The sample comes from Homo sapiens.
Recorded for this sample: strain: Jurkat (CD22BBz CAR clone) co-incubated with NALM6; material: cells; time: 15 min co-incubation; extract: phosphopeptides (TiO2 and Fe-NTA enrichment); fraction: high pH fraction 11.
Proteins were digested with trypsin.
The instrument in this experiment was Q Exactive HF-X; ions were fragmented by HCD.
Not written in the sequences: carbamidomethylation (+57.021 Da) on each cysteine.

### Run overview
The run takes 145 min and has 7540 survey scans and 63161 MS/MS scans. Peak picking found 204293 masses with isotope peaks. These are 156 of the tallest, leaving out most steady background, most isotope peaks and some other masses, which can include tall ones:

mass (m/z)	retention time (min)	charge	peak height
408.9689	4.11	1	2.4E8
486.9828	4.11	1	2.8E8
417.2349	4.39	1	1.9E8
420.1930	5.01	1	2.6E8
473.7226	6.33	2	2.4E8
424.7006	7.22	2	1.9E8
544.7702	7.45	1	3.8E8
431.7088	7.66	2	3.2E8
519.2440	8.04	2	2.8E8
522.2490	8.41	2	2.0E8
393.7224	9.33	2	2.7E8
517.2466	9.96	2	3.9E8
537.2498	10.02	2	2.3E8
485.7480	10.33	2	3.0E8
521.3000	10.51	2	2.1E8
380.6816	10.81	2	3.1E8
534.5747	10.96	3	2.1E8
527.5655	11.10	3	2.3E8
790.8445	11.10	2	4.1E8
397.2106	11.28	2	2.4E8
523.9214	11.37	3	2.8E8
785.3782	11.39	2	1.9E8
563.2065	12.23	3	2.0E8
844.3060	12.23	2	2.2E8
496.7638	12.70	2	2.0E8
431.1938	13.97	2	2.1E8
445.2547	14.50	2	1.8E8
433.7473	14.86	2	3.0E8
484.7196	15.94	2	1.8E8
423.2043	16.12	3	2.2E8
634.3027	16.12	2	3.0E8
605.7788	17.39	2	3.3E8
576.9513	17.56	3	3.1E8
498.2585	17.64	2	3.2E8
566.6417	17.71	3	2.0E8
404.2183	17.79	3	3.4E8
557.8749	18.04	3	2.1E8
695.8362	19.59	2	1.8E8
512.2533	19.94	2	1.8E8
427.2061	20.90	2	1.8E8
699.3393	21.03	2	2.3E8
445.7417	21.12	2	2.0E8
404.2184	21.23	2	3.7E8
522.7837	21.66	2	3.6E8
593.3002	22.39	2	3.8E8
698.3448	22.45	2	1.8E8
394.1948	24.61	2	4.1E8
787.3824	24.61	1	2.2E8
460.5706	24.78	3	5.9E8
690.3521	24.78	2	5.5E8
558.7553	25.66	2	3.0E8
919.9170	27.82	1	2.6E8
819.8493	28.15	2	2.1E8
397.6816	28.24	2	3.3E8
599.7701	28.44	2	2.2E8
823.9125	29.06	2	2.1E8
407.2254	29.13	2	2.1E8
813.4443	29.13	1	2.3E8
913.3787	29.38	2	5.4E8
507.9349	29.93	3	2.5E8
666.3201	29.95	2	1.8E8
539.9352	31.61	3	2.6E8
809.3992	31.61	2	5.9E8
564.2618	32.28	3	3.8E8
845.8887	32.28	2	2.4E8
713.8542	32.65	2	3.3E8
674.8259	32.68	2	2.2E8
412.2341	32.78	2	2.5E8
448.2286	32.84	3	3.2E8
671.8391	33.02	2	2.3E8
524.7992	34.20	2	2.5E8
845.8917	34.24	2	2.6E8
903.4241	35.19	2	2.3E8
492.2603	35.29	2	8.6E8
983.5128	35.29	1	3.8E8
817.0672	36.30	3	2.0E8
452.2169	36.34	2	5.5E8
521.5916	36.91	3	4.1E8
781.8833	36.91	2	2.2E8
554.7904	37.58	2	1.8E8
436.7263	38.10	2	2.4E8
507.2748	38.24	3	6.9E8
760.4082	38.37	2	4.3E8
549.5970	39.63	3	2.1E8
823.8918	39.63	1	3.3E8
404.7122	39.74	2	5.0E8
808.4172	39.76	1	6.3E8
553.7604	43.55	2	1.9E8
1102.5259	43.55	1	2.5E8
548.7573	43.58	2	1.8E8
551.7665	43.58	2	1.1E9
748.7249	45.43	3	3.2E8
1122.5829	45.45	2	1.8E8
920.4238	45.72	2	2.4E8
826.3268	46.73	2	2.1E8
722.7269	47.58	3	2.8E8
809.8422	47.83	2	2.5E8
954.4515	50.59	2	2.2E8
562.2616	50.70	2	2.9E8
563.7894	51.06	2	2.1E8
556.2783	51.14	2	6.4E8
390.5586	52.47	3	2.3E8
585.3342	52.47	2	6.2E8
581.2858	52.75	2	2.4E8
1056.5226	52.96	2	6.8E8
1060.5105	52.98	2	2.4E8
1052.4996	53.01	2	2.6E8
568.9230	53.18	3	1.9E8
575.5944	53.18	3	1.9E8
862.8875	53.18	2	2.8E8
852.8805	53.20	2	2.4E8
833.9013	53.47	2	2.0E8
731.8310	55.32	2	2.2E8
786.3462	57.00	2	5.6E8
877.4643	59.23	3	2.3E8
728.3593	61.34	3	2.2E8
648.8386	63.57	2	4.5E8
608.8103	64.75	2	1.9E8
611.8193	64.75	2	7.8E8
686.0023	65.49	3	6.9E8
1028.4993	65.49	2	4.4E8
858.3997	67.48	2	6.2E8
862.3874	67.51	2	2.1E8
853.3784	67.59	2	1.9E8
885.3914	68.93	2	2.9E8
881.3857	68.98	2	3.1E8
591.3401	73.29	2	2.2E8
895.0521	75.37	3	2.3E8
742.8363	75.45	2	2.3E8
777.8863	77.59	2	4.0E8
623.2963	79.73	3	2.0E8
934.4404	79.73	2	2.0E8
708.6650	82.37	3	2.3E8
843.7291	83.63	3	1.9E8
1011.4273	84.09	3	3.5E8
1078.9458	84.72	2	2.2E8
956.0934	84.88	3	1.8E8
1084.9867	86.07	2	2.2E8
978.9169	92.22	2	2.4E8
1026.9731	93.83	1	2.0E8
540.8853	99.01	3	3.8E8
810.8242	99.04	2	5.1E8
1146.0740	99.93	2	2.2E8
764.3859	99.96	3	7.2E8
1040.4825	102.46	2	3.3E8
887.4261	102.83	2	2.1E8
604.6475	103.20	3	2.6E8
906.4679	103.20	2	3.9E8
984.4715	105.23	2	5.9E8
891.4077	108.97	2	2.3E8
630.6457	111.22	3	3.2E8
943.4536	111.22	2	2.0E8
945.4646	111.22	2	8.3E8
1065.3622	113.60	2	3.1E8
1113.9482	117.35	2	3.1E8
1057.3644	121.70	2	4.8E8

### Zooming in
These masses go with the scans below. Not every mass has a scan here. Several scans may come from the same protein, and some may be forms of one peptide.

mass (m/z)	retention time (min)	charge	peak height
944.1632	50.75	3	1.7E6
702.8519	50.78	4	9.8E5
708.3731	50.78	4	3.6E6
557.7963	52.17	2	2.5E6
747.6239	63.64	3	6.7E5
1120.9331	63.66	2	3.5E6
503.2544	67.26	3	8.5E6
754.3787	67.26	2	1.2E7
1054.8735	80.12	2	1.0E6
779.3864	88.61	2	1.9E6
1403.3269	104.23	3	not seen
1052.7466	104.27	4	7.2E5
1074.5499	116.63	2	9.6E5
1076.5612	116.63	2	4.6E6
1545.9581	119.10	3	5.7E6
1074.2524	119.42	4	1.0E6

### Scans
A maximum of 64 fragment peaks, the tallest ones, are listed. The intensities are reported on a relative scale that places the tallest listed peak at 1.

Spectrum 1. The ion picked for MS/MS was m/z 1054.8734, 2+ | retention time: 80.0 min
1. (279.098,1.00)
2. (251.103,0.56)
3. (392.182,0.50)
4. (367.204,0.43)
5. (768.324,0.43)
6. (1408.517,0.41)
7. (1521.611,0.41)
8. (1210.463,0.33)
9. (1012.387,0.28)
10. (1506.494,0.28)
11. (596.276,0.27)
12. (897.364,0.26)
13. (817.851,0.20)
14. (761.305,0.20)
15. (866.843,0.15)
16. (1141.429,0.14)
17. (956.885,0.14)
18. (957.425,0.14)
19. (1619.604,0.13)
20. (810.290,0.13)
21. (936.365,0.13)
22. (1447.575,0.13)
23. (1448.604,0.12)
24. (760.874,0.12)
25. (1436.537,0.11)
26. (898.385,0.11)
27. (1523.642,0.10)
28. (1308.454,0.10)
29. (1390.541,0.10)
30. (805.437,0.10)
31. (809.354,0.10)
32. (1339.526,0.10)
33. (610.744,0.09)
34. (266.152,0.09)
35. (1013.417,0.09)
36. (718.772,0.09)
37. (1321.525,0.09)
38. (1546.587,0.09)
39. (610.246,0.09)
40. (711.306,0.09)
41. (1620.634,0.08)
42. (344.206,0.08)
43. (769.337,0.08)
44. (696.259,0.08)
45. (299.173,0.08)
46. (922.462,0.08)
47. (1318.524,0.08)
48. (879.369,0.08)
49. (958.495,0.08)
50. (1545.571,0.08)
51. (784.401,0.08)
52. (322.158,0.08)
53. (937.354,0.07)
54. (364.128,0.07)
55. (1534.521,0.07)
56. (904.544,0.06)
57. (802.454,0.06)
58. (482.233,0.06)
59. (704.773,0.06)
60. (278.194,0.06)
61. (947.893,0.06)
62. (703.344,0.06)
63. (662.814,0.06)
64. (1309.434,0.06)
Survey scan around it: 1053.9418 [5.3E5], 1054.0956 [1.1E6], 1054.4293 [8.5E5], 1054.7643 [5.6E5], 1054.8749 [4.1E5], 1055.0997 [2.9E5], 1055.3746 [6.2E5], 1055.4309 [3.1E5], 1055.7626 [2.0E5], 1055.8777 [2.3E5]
Annotation:
* 367.20 = y3
* 482.23 = y4
* 596.28 = y5
* 711.31 = y6
* 768.32 = y7
* 897.36 = y8
* 1012.39 = y9
* 1141.43 = y10
* 279.10 = b2
* 392.18 = b3
* 1210.46 = y11-H3PO4
* 1506.49 = y13-H3PO4
* 1619.60 = y14-H3PO4
* 810.29 = y14-H3PO4++
* 866.84 = y15-H3PO4++
* 251.10 = a2
Hits:
1. DYLLS[Phospho]ES[Phospho]EDEGDNDGER[Label:13C(6)]	near certain, 99%
From: U3 small nucleolar RNA-associated protein 14 homolog A (UTP14A, Q9BVJ6)

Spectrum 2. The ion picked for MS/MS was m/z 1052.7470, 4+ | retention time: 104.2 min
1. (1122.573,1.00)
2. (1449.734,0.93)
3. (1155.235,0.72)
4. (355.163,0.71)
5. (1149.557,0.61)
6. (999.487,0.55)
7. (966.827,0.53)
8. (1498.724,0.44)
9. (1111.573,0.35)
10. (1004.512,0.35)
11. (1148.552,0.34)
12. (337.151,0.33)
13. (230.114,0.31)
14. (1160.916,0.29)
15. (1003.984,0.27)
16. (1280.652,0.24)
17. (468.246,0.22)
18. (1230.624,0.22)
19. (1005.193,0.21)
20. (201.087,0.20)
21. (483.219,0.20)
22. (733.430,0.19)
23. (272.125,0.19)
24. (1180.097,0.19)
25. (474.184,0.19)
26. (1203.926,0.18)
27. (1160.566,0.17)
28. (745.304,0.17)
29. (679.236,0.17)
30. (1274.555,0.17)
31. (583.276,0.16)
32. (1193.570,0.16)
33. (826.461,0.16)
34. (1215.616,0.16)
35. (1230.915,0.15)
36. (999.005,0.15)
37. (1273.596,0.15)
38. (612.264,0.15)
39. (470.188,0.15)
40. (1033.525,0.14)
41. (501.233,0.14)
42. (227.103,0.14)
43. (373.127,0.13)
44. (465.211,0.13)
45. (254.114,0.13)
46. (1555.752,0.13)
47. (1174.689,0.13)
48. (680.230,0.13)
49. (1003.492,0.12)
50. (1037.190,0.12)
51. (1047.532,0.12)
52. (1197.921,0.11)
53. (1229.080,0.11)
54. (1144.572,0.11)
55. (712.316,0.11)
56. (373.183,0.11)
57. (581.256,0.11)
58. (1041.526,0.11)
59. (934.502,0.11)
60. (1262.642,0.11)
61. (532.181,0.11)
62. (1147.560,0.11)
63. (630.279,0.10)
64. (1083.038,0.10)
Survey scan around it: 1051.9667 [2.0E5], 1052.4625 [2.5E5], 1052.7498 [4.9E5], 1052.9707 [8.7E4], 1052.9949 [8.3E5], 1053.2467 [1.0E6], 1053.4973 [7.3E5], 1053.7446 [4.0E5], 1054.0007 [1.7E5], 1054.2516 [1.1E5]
Annotation:
* 1174.69 = y10
* 733.43 = y12++
* 826.46 = y14++
* 934.50 = y16++
* 999.01 = y17++
* 1160.57 = y20++
* 1229.08 = y21++
* 1498.72 = y26++
* 999.49 = y26+++
* 1037.19 = y27+++
* 1155.24 = y30+++
* 1193.57 = y31+++
* 201.09 = b2
* 272.13 = b3
* 501.23 = b5
* 630.28 = b6
* 745.30 = b7
* 1033.53 = y18-H3PO4++
* 1111.57 = y20-H3PO4++
* 1180.10 = y21-H3PO4++
* 1215.62 = y22-H3PO4++
* 1449.73 = y26-H3PO4++
* 254.11 = b3-H2O
* 355.16 = b4-H2O
* 483.22 = b5-H2O
* 612.26 = b6-H2O
* 227.10 = int. PE
* 230.11 = int. TQ
* 468.25 = int. PEQL
* 470.19 = int. QEDP
* 474.18 = int. TQED
Hits:
1. EAATQEDPEQLPELEAHGVS[Phospho]ESEGEER[Label:13C(6)]PVAEEEILLR[Label:13C(6)]	very likely, 90%
From: U3 small nucleolar RNA-associated protein 14 homolog A (UTP14A, Q9BVJ6)

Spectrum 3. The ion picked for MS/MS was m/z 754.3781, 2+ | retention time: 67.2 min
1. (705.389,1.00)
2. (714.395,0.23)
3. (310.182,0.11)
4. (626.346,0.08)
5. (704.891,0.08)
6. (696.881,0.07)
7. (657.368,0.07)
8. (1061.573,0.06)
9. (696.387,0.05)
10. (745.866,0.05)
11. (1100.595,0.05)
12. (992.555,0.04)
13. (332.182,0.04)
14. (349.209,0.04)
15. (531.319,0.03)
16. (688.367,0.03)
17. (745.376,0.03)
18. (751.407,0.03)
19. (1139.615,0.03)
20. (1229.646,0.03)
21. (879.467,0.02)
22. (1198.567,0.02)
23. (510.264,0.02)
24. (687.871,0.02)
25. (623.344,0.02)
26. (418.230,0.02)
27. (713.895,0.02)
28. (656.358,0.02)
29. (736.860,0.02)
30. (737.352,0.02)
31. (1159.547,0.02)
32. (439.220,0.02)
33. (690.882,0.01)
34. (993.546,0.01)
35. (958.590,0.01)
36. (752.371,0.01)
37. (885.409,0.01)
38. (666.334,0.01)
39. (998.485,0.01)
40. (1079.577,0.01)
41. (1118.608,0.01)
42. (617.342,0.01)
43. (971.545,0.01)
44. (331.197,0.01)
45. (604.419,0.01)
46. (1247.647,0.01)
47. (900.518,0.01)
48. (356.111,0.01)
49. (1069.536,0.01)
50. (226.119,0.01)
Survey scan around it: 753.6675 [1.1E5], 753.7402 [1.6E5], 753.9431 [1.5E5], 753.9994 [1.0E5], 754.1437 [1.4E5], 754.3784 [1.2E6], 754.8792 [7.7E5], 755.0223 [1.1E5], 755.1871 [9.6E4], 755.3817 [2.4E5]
Annotation:
* 310.18 = y2
* 439.22 = y3
* 510.26 = y4
* 623.34 = y5
* 751.41 = y6
* 879.47 = y7
* 992.56 = y8
* 1159.55 = y9
* 349.21 = b2
* 885.41 = b6
* 998.49 = b7
* 1069.54 = b8
* 1198.57 = b9
* 1061.57 = y9-H3PO4
* 331.20 = b2-H2O
* 332.18 = b2-NH3
* 418.23 = b3-H3PO4
* 531.32 = b4-H3PO4
* 900.52 = b7-H3PO4
* 971.55 = b8-H3PO4
* 1100.60 = b9-H3PO4
* 1229.65 = b10-H3PO4
* 705.39 = precursor-H3PO4++
* 745.38 = precursor-H2O++
* 745.87 = precursor-NH3++
Hits:
1. WR[Label:13C(6)]S[Phospho]LQQLAEER[Label:13C(6)]	near certain, 99%
From: Spectrin alpha chain, non-erythrocytic 1 (SPTAN1, Q13813)

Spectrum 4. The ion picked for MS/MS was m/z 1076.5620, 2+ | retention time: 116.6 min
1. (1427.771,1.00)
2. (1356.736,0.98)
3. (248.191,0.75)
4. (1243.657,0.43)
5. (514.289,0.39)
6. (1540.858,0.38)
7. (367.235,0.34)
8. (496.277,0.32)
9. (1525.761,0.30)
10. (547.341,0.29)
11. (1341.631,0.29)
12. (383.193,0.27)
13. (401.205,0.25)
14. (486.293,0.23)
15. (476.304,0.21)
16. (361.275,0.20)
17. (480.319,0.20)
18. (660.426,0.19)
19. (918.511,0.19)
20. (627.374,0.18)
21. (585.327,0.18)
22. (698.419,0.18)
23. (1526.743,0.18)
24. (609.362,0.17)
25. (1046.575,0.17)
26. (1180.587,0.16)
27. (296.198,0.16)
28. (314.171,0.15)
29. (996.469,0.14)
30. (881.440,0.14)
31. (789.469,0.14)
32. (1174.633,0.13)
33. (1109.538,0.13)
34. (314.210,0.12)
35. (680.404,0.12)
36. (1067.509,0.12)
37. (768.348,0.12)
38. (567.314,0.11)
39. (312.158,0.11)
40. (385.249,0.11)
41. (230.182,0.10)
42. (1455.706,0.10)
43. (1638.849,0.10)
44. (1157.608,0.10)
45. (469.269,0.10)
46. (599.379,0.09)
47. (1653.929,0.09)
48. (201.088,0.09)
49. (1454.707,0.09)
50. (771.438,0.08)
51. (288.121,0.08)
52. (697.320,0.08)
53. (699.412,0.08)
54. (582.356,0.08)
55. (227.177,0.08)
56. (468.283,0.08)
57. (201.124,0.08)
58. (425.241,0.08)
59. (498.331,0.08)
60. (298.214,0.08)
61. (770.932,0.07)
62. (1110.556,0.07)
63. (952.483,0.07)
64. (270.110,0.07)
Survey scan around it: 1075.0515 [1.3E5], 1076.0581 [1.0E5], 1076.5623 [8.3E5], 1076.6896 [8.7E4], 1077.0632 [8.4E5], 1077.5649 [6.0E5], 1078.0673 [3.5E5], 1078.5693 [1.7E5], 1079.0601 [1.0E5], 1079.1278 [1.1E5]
Annotation:
* 248.19 = y2
* 361.28 = y3
* 476.30 = y4
* 547.34 = y5
* 660.43 = y6
* 789.47 = y7
* 918.51 = y8
* 1046.58 = y9
* 1174.63 = y10
* 1341.63 = y11
* 1454.71 = y12
* 1525.76 = y13
* 1638.85 = y14
* 314.17 = b3
* 401.21 = b4
* 514.29 = b5
* 627.37 = b6
* 698.42 = b7
* 230.18 = y2-H2O
* 1157.61 = y10-NH3
* 1243.66 = y11-H3PO4
* 1356.74 = y12-H3PO4
* 1427.77 = y13-H3PO4
* 1540.86 = y14-H3PO4
* 770.93 = y14-H3PO4++
* 1653.93 = y15-H3PO4
* 383.19 = b4-H2O
* 496.28 = b5-H2O
* 609.36 = b6-H2O
* 680.40 = b7-H2O
* 486.29 = a5
* 599.38 = a6
* 201.09 = int. AE
* 201.12 = int. SL
* 227.18 = int. LL
* 270.11 = int. AES-H2O
* 288.12 = int. AES
* 296.20 = int. SLL-H2O
* 298.21 = int. LLA
* 314.21 = int. SLL
* 385.25 = int. SLLA
* 771.44 = y14-H3PO4++ iso1
* 1455.71 = y12 iso1
Hits:
1. LAESLLALS[Phospho]QQEELADLPK[Label:2H(4)]	near certain, 99%
From: U3 small nucleolar RNA-associated protein 14 homolog A (UTP14A, Q9BVJ6)

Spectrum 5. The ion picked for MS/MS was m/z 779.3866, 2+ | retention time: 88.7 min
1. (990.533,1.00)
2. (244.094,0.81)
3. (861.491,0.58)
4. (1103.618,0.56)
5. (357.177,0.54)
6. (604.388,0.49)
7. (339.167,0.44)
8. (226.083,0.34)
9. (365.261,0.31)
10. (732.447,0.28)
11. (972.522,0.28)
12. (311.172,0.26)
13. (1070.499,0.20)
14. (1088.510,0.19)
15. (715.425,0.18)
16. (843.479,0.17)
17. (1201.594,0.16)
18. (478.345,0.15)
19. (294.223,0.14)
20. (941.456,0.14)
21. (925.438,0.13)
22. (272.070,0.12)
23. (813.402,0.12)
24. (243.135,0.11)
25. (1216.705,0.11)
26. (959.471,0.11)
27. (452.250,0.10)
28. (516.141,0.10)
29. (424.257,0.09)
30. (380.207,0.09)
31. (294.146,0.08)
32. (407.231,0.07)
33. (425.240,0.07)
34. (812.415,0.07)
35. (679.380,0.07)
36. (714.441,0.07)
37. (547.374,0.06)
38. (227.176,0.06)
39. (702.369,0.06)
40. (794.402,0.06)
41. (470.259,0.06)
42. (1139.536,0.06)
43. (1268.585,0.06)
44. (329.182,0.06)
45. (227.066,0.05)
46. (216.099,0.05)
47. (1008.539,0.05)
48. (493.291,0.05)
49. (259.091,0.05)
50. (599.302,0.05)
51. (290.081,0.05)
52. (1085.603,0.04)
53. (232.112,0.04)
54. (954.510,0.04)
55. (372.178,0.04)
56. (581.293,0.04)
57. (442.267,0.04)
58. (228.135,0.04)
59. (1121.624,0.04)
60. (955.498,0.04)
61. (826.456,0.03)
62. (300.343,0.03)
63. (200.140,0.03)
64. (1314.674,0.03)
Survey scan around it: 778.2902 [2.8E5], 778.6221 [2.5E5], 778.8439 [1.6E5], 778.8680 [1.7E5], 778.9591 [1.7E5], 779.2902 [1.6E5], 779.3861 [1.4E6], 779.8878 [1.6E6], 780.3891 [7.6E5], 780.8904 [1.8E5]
Annotation:
* 294.22 = y2
* 365.26 = y3
* 478.35 = y4
* 702.37 = y6
* 959.47 = y8
* 1088.51 = y9
* 1201.59 = y10
* 1314.67 = y11
* 244.09 = b2
* 357.18 = b3
* 470.26 = b4
* 599.30 = b5
* 547.37 = y5-H3PO4
* 604.39 = y6-H3PO4
* 732.45 = y7-H3PO4
* 812.42 = y7-H2O
* 813.40 = y7-NH3
* 861.49 = y8-H3PO4
* 941.46 = y8-H2O
* 990.53 = y9-H3PO4
* 1070.50 = y9-H2O
* 1103.62 = y10-H3PO4
* 1216.71 = y11-H3PO4
* 226.08 = b2-H2O
* 227.07 = b2-NH3
* 339.17 = b3-H2O
* 452.25 = b4-H2O
* 581.29 = b5-H2O
* 216.10 = a2
* 329.18 = a3
* 442.27 = a4
* 200.14 = int. NL-CO
* 227.18 = int. LL
* 228.14 = int. NL
* 243.14 = int. LE
* 259.09 = int. EE
* 372.18 = int. LEE
Hits:
1. ENLLEEQGS[Phospho]IALR[Label:13C(6)]	near certain, 99%
From: Spectrin alpha chain, non-erythrocytic 1 (SPTAN1, Q13813)

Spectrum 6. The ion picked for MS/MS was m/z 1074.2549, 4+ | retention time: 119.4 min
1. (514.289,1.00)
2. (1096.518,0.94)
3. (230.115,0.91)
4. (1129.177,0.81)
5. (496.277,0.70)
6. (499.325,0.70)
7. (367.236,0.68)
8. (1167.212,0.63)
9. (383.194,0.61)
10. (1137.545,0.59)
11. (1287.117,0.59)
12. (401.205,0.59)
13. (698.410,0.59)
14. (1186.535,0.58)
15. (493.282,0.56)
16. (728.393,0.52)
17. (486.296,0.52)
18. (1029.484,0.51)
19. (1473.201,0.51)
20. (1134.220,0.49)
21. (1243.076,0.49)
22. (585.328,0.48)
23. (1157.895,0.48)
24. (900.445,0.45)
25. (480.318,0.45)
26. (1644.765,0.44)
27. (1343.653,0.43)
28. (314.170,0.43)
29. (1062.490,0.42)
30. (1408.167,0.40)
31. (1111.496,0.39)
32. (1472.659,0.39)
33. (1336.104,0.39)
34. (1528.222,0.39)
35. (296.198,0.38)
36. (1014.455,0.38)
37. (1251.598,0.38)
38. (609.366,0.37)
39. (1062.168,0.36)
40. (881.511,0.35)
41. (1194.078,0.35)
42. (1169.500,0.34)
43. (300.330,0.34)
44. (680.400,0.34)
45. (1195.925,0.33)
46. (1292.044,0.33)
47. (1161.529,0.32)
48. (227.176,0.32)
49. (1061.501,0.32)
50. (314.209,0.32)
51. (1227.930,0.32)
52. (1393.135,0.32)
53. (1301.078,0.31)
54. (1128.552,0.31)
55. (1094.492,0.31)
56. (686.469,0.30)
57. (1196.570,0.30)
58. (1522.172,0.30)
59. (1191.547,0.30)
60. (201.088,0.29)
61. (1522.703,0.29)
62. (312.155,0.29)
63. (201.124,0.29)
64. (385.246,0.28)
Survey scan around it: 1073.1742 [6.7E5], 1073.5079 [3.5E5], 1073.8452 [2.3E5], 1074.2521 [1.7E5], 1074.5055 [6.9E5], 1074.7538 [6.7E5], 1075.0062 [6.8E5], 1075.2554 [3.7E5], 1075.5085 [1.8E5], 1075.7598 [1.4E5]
Relative to scan 4, the neutral mass is about 2141.88 Da heavier. Shared peaks include that scan's b3, b4, b5 and b7.
Annotation:
* 499.33 = y4
* 728.39 = y6
* 900.45 = y8
* 1029.48 = y9
* 1292.04 = y21++
* 314.17 = b3
* 401.21 = b4
* 514.29 = b5
* 698.41 = b7
* 1186.54 = y20-H3PO4++
* 1243.08 = y21-H3PO4++
* 1336.10 = y23-H3PO4++
* 383.19 = b4-H2O
* 496.28 = b5-H2O
* 609.37 = b6-H2O
* 680.40 = b7-H2O
* 486.30 = a5
* 296.20 = int. SLL-H2O
* 314.21 = int. SLL
* 385.25 = int. SLLA
Hits:
1. LAESLLALSQQEELADLPK[Label:2H(4)]DYLLS[Phospho]ES[Phospho]EDEGDNDGER[Label:13C(6)]K[Label:2H(4)]	toss-up, 50%
2. LAESLLALSQQEELADLPK[Label:2H(4)]DY[Phospho]LLS[Phospho]ESEDEGDNDGER[Label:13C(6)]K[Label:2H(4)]	long shot, 25%
3. LAESLLALSQQEELADLPK[Label:2H(4)]DY[Phospho]LLSES[Phospho]EDEGDNDGER[Label:13C(6)]K[Label:2H(4)]	long shot, 10%
From: U3 small nucleolar RNA-associated protein 14 homolog A (UTP14A, Q9BVJ6)

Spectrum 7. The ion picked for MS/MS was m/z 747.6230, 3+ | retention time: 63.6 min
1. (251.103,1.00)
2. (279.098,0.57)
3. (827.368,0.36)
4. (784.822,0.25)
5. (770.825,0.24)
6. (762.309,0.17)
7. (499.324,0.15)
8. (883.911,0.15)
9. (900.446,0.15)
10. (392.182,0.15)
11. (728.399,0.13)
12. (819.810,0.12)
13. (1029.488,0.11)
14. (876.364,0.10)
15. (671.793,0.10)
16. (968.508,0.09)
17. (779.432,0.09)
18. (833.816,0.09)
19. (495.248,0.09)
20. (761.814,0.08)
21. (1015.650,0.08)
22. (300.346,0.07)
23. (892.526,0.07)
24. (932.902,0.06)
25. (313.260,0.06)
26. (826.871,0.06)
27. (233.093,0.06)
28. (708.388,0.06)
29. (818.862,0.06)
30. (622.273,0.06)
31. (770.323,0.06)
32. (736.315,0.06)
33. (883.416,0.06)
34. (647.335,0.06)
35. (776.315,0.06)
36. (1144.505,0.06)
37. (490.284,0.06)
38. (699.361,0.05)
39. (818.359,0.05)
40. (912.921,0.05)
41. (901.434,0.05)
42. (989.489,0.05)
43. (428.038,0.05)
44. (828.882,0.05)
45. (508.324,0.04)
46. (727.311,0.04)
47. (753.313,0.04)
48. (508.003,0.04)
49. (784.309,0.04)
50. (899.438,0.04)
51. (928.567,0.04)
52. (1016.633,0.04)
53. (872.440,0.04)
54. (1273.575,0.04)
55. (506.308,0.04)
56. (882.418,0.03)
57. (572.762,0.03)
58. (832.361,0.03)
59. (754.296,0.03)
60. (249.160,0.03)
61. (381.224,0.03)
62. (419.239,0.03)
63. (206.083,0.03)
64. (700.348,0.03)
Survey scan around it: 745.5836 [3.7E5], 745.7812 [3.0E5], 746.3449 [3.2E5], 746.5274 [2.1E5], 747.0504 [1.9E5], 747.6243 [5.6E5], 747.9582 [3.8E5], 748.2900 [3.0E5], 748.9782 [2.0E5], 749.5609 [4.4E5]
Compared with scan 1, the neutral mass is about 132.11 Da heavier. Shared peaks include scan 1's b2 and b3. Shifted by that mass: that scan's y3 to 499.32 (y4 here), y5 to 728.40 (y6 here), y7 to 900.45 (y8 here), y8 to 1029.49 (y9 here), y9 to 1144.51 (y10 here).
Annotation:
* 313.26 = y2
* 499.32 = y4
* 728.40 = y6
* 900.45 = y8
* 1029.49 = y9
* 1144.51 = y10
* 572.76 = y10++
* 279.10 = b2
* 392.18 = b3
* 883.42 = y8-NH3
* 671.79 = y12-H3PO4++
* 736.32 = y13-H3PO4++
* 819.81 = y14-H3PO4++
* 876.36 = y15-H3PO4++
* 932.90 = y16-H3PO4++
* 251.10 = a2
Hits:
1. DYLLS[Phospho]ES[Phospho]EDEGDNDGER[Label:13C(6)]K[Label:2H(4)]	near certain, 99%
From: U3 small nucleolar RNA-associated protein 14 homolog A (UTP14A, Q9BVJ6)

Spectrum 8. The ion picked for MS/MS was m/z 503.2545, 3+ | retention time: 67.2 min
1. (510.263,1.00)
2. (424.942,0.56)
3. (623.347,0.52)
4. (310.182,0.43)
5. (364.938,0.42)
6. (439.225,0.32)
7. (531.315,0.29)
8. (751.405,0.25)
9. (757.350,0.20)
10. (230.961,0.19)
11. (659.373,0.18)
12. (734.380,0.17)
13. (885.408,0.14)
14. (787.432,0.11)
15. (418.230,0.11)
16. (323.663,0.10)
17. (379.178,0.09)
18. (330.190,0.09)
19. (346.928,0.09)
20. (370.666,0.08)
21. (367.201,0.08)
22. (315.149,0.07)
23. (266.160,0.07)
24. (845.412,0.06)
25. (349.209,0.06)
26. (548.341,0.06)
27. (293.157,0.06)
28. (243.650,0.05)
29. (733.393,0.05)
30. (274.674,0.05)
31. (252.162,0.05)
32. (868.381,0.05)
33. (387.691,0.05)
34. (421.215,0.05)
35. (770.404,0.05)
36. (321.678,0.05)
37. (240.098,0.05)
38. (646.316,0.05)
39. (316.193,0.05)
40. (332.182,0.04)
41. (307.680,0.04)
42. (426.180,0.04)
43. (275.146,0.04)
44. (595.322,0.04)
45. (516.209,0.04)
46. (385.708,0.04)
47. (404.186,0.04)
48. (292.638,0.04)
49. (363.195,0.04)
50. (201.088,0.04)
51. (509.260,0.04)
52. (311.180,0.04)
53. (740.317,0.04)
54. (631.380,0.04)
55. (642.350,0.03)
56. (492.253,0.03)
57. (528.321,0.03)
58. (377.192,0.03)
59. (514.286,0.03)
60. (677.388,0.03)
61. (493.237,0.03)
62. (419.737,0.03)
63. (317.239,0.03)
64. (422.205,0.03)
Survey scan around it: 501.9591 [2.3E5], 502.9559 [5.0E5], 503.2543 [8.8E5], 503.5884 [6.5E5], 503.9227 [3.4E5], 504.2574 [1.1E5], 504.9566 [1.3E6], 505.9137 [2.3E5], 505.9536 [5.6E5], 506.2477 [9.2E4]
The same neutral mass as scan 3, at another charge and at about the same time. Recurring here: scan 3's b2, b6, y2, y3, y4, y5 and y6.
Annotation:
* 310.18 = y2
* 439.23 = y3
* 510.26 = y4
* 623.35 = y5
* 751.41 = y6
* 349.21 = b2
* 516.21 = b3
* 315.15 = b4++
* 757.35 = b5
* 379.18 = b5++
* 885.41 = b6
* 293.16 = y2-NH3
* 421.22 = y3-H2O
* 492.25 = y4-H2O
* 493.24 = y4-NH3
* 733.39 = y6-H2O
* 734.38 = y6-NH3
* 367.20 = y6-H2O++
* 332.18 = b2-NH3
* 418.23 = b3-H3PO4
* 531.32 = b4-H3PO4
* 266.16 = b4-H3PO4++
* 659.37 = b5-H3PO4
* 740.32 = b5-NH3
* 330.19 = b5-H3PO4++
* 370.67 = b5-NH3++
* 787.43 = b6-H3PO4
* 868.38 = b6-NH3
* 201.09 = int. AE
Hits:
1. WR[Label:13C(6)]S[Phospho]LQQLAEER[Label:13C(6)]	near certain, 99%
From: Spectrin alpha chain, non-erythrocytic 1 (SPTAN1, Q13813)

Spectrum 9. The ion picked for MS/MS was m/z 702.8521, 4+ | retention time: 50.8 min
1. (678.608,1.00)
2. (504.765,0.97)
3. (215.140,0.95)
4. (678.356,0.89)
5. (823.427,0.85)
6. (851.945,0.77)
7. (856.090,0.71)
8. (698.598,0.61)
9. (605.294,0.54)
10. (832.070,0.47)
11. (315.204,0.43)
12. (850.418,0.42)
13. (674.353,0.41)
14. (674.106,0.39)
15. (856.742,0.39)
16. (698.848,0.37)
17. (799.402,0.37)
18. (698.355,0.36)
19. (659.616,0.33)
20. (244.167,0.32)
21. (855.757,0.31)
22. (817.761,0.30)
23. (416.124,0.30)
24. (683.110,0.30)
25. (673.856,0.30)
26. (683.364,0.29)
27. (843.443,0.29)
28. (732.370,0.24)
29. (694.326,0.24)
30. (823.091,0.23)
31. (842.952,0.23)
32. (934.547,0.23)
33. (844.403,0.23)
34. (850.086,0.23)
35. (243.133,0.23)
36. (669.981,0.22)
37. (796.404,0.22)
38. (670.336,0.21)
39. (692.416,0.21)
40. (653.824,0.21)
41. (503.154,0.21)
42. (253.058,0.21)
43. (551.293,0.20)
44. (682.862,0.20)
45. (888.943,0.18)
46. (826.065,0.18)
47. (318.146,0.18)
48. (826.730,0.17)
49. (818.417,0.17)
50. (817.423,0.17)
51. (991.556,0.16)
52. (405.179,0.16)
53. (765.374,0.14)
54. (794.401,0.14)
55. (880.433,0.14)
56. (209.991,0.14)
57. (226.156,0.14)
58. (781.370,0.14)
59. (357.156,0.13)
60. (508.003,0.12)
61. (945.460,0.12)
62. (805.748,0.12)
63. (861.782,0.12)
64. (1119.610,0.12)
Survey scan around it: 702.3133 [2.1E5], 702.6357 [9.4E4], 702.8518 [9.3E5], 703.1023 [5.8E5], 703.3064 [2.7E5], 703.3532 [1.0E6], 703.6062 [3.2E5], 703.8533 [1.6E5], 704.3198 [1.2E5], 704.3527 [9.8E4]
Annotation:
* 244.17 = y2
* 315.20 = y3
* 504.77 = y9++
* 781.37 = y13++
* 856.09 = y22+++
* 243.13 = b2
* 692.42 = b6
* 934.55 = b8
* 991.56 = b9
* 1119.61 = b10
* 850.42 = b14++
* 832.07 = b21+++
* 855.76 = b22+++
* 226.16 = y2-H2O
* 732.37 = y13-H3PO4++
* 796.40 = y14-H3PO4++
* 888.94 = y16-H3PO4++
* 698.85 = b12-H2O++
* 851.95 = b15-H3PO4++
* 215.14 = a2
* 678.36 = precursor-H3PO4++++
* 698.36 = precursor-H2O++++
* 698.60 = precursor-NH3++++
* 694.33 = int. PNNRPD
* 678.61 = precursor-H3PO4++++ iso1
Hits:
1. ELPRPVLEGQQS[Phospho]ERTPNNRPDAPK	likely, 80%
2. ELPRPVLEGQQSERT[Phospho]PNNRPDAPK	long shot, 10%
From: U3 small nucleolar RNA-associated protein 14 homolog A (UTP14A, Q9BVJ6) (or a close relative)

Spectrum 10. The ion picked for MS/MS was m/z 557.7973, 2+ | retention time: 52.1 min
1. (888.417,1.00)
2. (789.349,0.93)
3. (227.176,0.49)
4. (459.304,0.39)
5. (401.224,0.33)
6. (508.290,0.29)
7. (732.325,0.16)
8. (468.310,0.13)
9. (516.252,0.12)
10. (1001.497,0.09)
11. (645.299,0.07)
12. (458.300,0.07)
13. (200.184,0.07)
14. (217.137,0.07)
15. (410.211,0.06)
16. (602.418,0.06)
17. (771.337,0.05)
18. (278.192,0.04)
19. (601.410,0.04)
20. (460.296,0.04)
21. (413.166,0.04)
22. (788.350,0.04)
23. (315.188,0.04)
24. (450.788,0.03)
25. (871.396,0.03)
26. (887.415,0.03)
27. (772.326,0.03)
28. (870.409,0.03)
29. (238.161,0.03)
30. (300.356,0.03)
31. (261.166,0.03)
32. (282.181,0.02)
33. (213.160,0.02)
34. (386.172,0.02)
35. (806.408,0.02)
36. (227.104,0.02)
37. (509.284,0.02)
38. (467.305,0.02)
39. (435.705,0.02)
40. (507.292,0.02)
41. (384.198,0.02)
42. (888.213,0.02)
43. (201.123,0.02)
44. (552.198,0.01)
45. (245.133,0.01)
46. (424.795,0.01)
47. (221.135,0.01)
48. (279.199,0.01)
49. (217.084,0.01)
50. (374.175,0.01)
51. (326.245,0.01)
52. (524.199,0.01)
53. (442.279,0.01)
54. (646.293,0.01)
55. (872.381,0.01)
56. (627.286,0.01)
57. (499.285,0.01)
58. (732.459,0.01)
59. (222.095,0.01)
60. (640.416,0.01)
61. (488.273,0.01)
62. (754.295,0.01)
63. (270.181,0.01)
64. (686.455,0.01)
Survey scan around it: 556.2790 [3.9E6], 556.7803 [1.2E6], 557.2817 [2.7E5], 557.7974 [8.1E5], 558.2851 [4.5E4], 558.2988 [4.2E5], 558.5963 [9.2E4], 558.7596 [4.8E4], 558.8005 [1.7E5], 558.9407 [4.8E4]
Annotation:
* 238.16 = y2
* 401.22 = y3
* 516.25 = y4
* 645.30 = y5
* 732.33 = y6
* 789.35 = y7
* 888.42 = y8
* 1001.50 = y9
* 227.18 = b2
* 326.25 = b3
* 221.14 = y2-NH3
* 384.20 = y3-NH3
* 627.29 = y5-H2O
* 771.34 = y7-H2O
* 772.33 = y7-NH3
* 386.17 = y7-H2O++
* 870.41 = y8-H2O
* 871.40 = y8-NH3
* 435.71 = y8-H2O++
* 213.16 = int. LV
* 217.08 = int. SE
* 270.18 = int. LVG
Hits:
1. LLVGSEDYGR[Label:13C(6)]	near certain, 99%
From: Spectrin alpha chain, non-erythrocytic 1 (SPTAN1, Q13813)

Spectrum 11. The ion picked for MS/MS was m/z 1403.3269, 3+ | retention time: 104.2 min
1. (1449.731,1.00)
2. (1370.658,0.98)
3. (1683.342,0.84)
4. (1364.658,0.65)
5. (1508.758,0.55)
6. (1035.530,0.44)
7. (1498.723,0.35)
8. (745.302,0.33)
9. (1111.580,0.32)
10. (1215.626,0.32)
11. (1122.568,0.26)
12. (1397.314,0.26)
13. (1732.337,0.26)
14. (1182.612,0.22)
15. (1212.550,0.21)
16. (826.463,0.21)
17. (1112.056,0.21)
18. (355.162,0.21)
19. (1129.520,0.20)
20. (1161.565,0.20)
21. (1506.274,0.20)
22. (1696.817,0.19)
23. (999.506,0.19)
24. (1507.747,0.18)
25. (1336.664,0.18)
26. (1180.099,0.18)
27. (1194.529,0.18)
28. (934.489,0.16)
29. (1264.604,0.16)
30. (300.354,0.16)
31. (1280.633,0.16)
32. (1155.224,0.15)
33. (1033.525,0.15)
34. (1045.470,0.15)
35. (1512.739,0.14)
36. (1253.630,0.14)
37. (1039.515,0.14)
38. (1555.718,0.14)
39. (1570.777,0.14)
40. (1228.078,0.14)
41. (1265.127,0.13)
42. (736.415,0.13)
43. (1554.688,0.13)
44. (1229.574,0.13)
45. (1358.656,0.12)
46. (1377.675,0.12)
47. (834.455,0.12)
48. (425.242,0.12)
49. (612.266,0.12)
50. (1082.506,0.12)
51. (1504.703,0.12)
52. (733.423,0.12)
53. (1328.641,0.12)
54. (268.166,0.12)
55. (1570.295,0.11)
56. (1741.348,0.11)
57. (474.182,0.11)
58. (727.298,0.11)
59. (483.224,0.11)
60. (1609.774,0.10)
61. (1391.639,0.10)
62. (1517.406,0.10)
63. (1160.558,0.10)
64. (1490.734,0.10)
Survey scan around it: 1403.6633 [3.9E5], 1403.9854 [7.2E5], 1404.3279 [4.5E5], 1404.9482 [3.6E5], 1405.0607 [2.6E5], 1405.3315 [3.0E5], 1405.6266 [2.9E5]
Same neutral mass as scan 2, at another charge and at about the same time. Recurring here: that scan's b7, y12++, y14++, y16++, y20++ and y26++.
Annotation:
* 733.42 = y12++
* 826.46 = y14++
* 934.49 = y16++
* 1082.51 = y18++
* 1160.56 = y20++
* 1264.60 = y22++
* 1498.72 = y26++
* 1732.34 = y30++
* 745.30 = b7
* 1212.55 = b11
* 1033.53 = y18-H3PO4++
* 1111.58 = y20-H3PO4++
* 1180.10 = y21-H3PO4++
* 1215.63 = y22-H3PO4++
* 1336.66 = y24-H3PO4++
* 1449.73 = y26-H3PO4++
* 1506.27 = y27-H3PO4++
* 1570.30 = y28-H3PO4++
* 1683.34 = y30-H3PO4++
* 355.16 = b4-H2O
* 483.22 = b5-H2O
* 612.27 = b6-H2O
* 727.30 = b7-H2O
* 1194.53 = b11-H2O
* 1370.66 = precursor-H3PO4+++
* 1397.31 = precursor-H2O+++
* 268.17 = int. PVA
* 474.18 = int. TQED
Hits:
1. EAATQEDPEQLPELEAHGVS[Phospho]ESEGEER[Label:13C(6)]PVAEEEILLR[Label:13C(6)]	likely, 80%
2. EAATQEDPEQLPELEAHGVSES[Phospho]EGEER[Label:13C(6)]PVAEEEILLR[Label:13C(6)]	long shot, 5%
From: U3 small nucleolar RNA-associated protein 14 homolog A (UTP14A, Q9BVJ6)

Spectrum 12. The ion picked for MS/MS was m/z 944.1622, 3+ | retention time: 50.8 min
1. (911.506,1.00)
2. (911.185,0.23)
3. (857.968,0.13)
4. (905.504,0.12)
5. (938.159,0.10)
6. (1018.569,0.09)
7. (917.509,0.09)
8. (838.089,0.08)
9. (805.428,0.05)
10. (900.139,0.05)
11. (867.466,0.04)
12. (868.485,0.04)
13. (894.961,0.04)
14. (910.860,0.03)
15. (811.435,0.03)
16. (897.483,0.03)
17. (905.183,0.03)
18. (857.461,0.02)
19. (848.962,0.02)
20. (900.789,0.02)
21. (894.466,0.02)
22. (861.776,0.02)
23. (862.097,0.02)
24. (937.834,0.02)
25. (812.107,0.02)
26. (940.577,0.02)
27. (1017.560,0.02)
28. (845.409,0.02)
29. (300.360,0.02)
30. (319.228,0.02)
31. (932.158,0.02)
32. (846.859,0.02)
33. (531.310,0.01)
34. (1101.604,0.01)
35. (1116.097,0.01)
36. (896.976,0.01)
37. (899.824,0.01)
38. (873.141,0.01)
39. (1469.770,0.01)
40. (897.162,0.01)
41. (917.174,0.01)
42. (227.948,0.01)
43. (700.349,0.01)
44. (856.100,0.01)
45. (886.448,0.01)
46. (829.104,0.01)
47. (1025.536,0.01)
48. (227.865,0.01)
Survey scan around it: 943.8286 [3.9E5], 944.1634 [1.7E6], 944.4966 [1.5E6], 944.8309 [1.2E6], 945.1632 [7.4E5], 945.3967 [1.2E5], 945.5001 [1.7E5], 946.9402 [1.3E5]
Annotation:
* 319.23 = y3
* 531.31 = y5
* 1018.57 = y9
* 1469.77 = b13
* 1101.60 = y10-H3PO4
* 896.98 = y16-H3PO4++
* 1116.10 = y20-H3PO4++
* 857.97 = b15-H3PO4++
* 911.51 = precursor-H3PO4+++
* 938.16 = precursor-H2O+++
* 700.35 = int. PNNR[Label:13C(6)]PD
* 897.48 = y16-H3PO4++ iso1
Hits:
1. ELPR[Label:13C(6)]PVLEGQQSER[Label:13C(6)]T[Phospho]PNNR[Label:13C(6)]PDAPK[Label:2H(4)]	very likely, 90%
From: U3 small nucleolar RNA-associated protein 14 homolog A (UTP14A, Q9BVJ6) (or a close relative)

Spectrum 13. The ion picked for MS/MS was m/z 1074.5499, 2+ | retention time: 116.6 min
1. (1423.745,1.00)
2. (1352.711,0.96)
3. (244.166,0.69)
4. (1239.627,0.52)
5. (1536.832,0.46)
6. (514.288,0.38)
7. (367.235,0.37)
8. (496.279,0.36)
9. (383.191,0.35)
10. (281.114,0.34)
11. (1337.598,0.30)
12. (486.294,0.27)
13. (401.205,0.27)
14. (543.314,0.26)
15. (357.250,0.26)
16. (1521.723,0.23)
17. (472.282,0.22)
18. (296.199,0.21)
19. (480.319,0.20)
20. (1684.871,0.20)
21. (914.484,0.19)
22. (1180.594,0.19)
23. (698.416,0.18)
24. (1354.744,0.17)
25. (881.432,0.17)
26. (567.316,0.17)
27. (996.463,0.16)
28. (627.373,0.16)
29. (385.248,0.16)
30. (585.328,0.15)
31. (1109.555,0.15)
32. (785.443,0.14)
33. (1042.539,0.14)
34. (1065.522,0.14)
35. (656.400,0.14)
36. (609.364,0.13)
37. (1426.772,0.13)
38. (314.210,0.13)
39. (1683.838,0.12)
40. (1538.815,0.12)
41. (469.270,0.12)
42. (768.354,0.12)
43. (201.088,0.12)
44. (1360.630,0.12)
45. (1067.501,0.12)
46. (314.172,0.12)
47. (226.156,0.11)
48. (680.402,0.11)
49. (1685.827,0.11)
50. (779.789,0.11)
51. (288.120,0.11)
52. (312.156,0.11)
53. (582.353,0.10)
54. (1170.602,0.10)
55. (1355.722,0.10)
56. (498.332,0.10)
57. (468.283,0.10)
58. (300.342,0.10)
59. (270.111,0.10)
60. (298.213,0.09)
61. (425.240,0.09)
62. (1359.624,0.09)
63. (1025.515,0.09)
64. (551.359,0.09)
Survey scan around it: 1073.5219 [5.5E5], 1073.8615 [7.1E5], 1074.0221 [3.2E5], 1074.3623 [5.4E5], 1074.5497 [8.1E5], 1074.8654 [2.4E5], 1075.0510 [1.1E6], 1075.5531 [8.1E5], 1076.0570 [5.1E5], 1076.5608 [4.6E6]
Against scan 4, the neutral mass is about 4.02 Da lighter. Shared peaks include that scan's b3, b4, b5, b6 and b7. Shifted by that mass: scan 4's y2 to 244.17, y3 to 357.25, y4 to 472.28, y5 to 543.31, y6 to 656.40.
Annotation:
* 244.17 = y2
* 357.25 = y3
* 472.28 = y4
* 543.31 = y5
* 656.40 = y6
* 785.44 = y7
* 914.48 = y8
* 1042.54 = y9
* 1170.60 = y10
* 1337.60 = y11
* 1521.72 = y13
* 314.17 = b3
* 401.21 = b4
* 514.29 = b5
* 627.37 = b6
* 698.42 = b7
* 226.16 = y2-H2O
* 1025.52 = y9-NH3
* 1239.63 = y11-H3PO4
* 1352.71 = y12-H3PO4
* 1423.75 = y13-H3PO4
* 1536.83 = y14-H3PO4
* 383.19 = b4-H2O
* 496.28 = b5-H2O
* 609.36 = b6-H2O
* 680.40 = b7-H2O
* 486.29 = a5
* 201.09 = int. AE
* 270.11 = int. AES-H2O
* 288.12 = int. AES
* 296.20 = int. SLL-H2O
* 298.21 = int. LLA
* 314.21 = int. SLL
* 385.25 = int. SLLA
Hits:
1. LAESLLALS[Phospho]QQEELADLPK	near certain, 99%
From: U3 small nucleolar RNA-associated protein 14 homolog A (UTP14A, Q9BVJ6)

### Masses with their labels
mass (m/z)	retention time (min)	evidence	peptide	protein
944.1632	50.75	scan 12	ELPR[Label:13C(6)]PVLEGQQSER[Label:13C(6)]T[Phospho]PNNR[Label:13C(6)]PDAPK[Label:2H(4)]	UTP14A (or a close relative)
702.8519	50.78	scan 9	ELPRPVLEGQQS[Phospho]ERTPNNRPDAPK (site uncertain)	UTP14A (or a close relative)
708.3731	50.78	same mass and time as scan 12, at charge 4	ELPR[Label:13C(6)]PVLEGQQSER[Label:13C(6)]T[Phospho]PNNR[Label:13C(6)]PDAPK[Label:2H(4)]	UTP14A (or a close relative)
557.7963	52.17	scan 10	LLVGSEDYGR[Label:13C(6)]	SPTAN1
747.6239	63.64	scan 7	DYLLS[Phospho]ES[Phospho]EDEGDNDGER[Label:13C(6)]K[Label:2H(4)]	UTP14A
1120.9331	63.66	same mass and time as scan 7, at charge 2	DYLLS[Phospho]ES[Phospho]EDEGDNDGER[Label:13C(6)]K[Label:2H(4)]	UTP14A
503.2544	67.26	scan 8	WR[Label:13C(6)]S[Phospho]LQQLAEER[Label:13C(6)]	SPTAN1
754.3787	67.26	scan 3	WR[Label:13C(6)]S[Phospho]LQQLAEER[Label:13C(6)]	SPTAN1
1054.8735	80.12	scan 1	DYLLS[Phospho]ES[Phospho]EDEGDNDGER[Label:13C(6)]	UTP14A
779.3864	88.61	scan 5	ENLLEEQGS[Phospho]IALR[Label:13C(6)]	SPTAN1
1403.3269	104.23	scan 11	EAATQEDPEQLPELEAHGVS[Phospho]ESEGEER[Label:13C(6)]PVAEEEILLR[Label:13C(6)] (site uncertain)	UTP14A
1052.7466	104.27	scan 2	EAATQEDPEQLPELEAHGVS[Phospho]ESEGEER[Label:13C(6)]PVAEEEILLR[Label:13C(6)]	UTP14A
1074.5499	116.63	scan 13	LAESLLALS[Phospho]QQEELADLPK	UTP14A
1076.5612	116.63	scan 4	LAESLLALS[Phospho]QQEELADLPK[Label:2H(4)]	UTP14A
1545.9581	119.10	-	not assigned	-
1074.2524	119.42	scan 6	LAESLLALSQQEELADLPK[Label:2H(4)]DYLLS[Phospho]ES[Phospho]EDEGDNDGER[Label:13C(6)]K[Label:2H(4)] (site uncertain)	UTP14A

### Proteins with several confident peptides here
- Scans 1, 2, 4, 6, 7, 9, 11, 12 and 13: 6 peptides of U3 small nucleolar RNA-associated protein 14 homolog A (UTP14A, Q9BVJ6). These scans cover residues 6-42, 386-422 and 527-550 of its 771 residues. 1 of the peptides could also come from a close relative.
- Scans 3, 5, 8 and 10: 3 peptides of Spectrin alpha chain, non-erythrocytic 1 (SPTAN1, Q13813). These scans cover residues 1033-1045, 1215-1225 and 1785-1794 of its 2472 residues.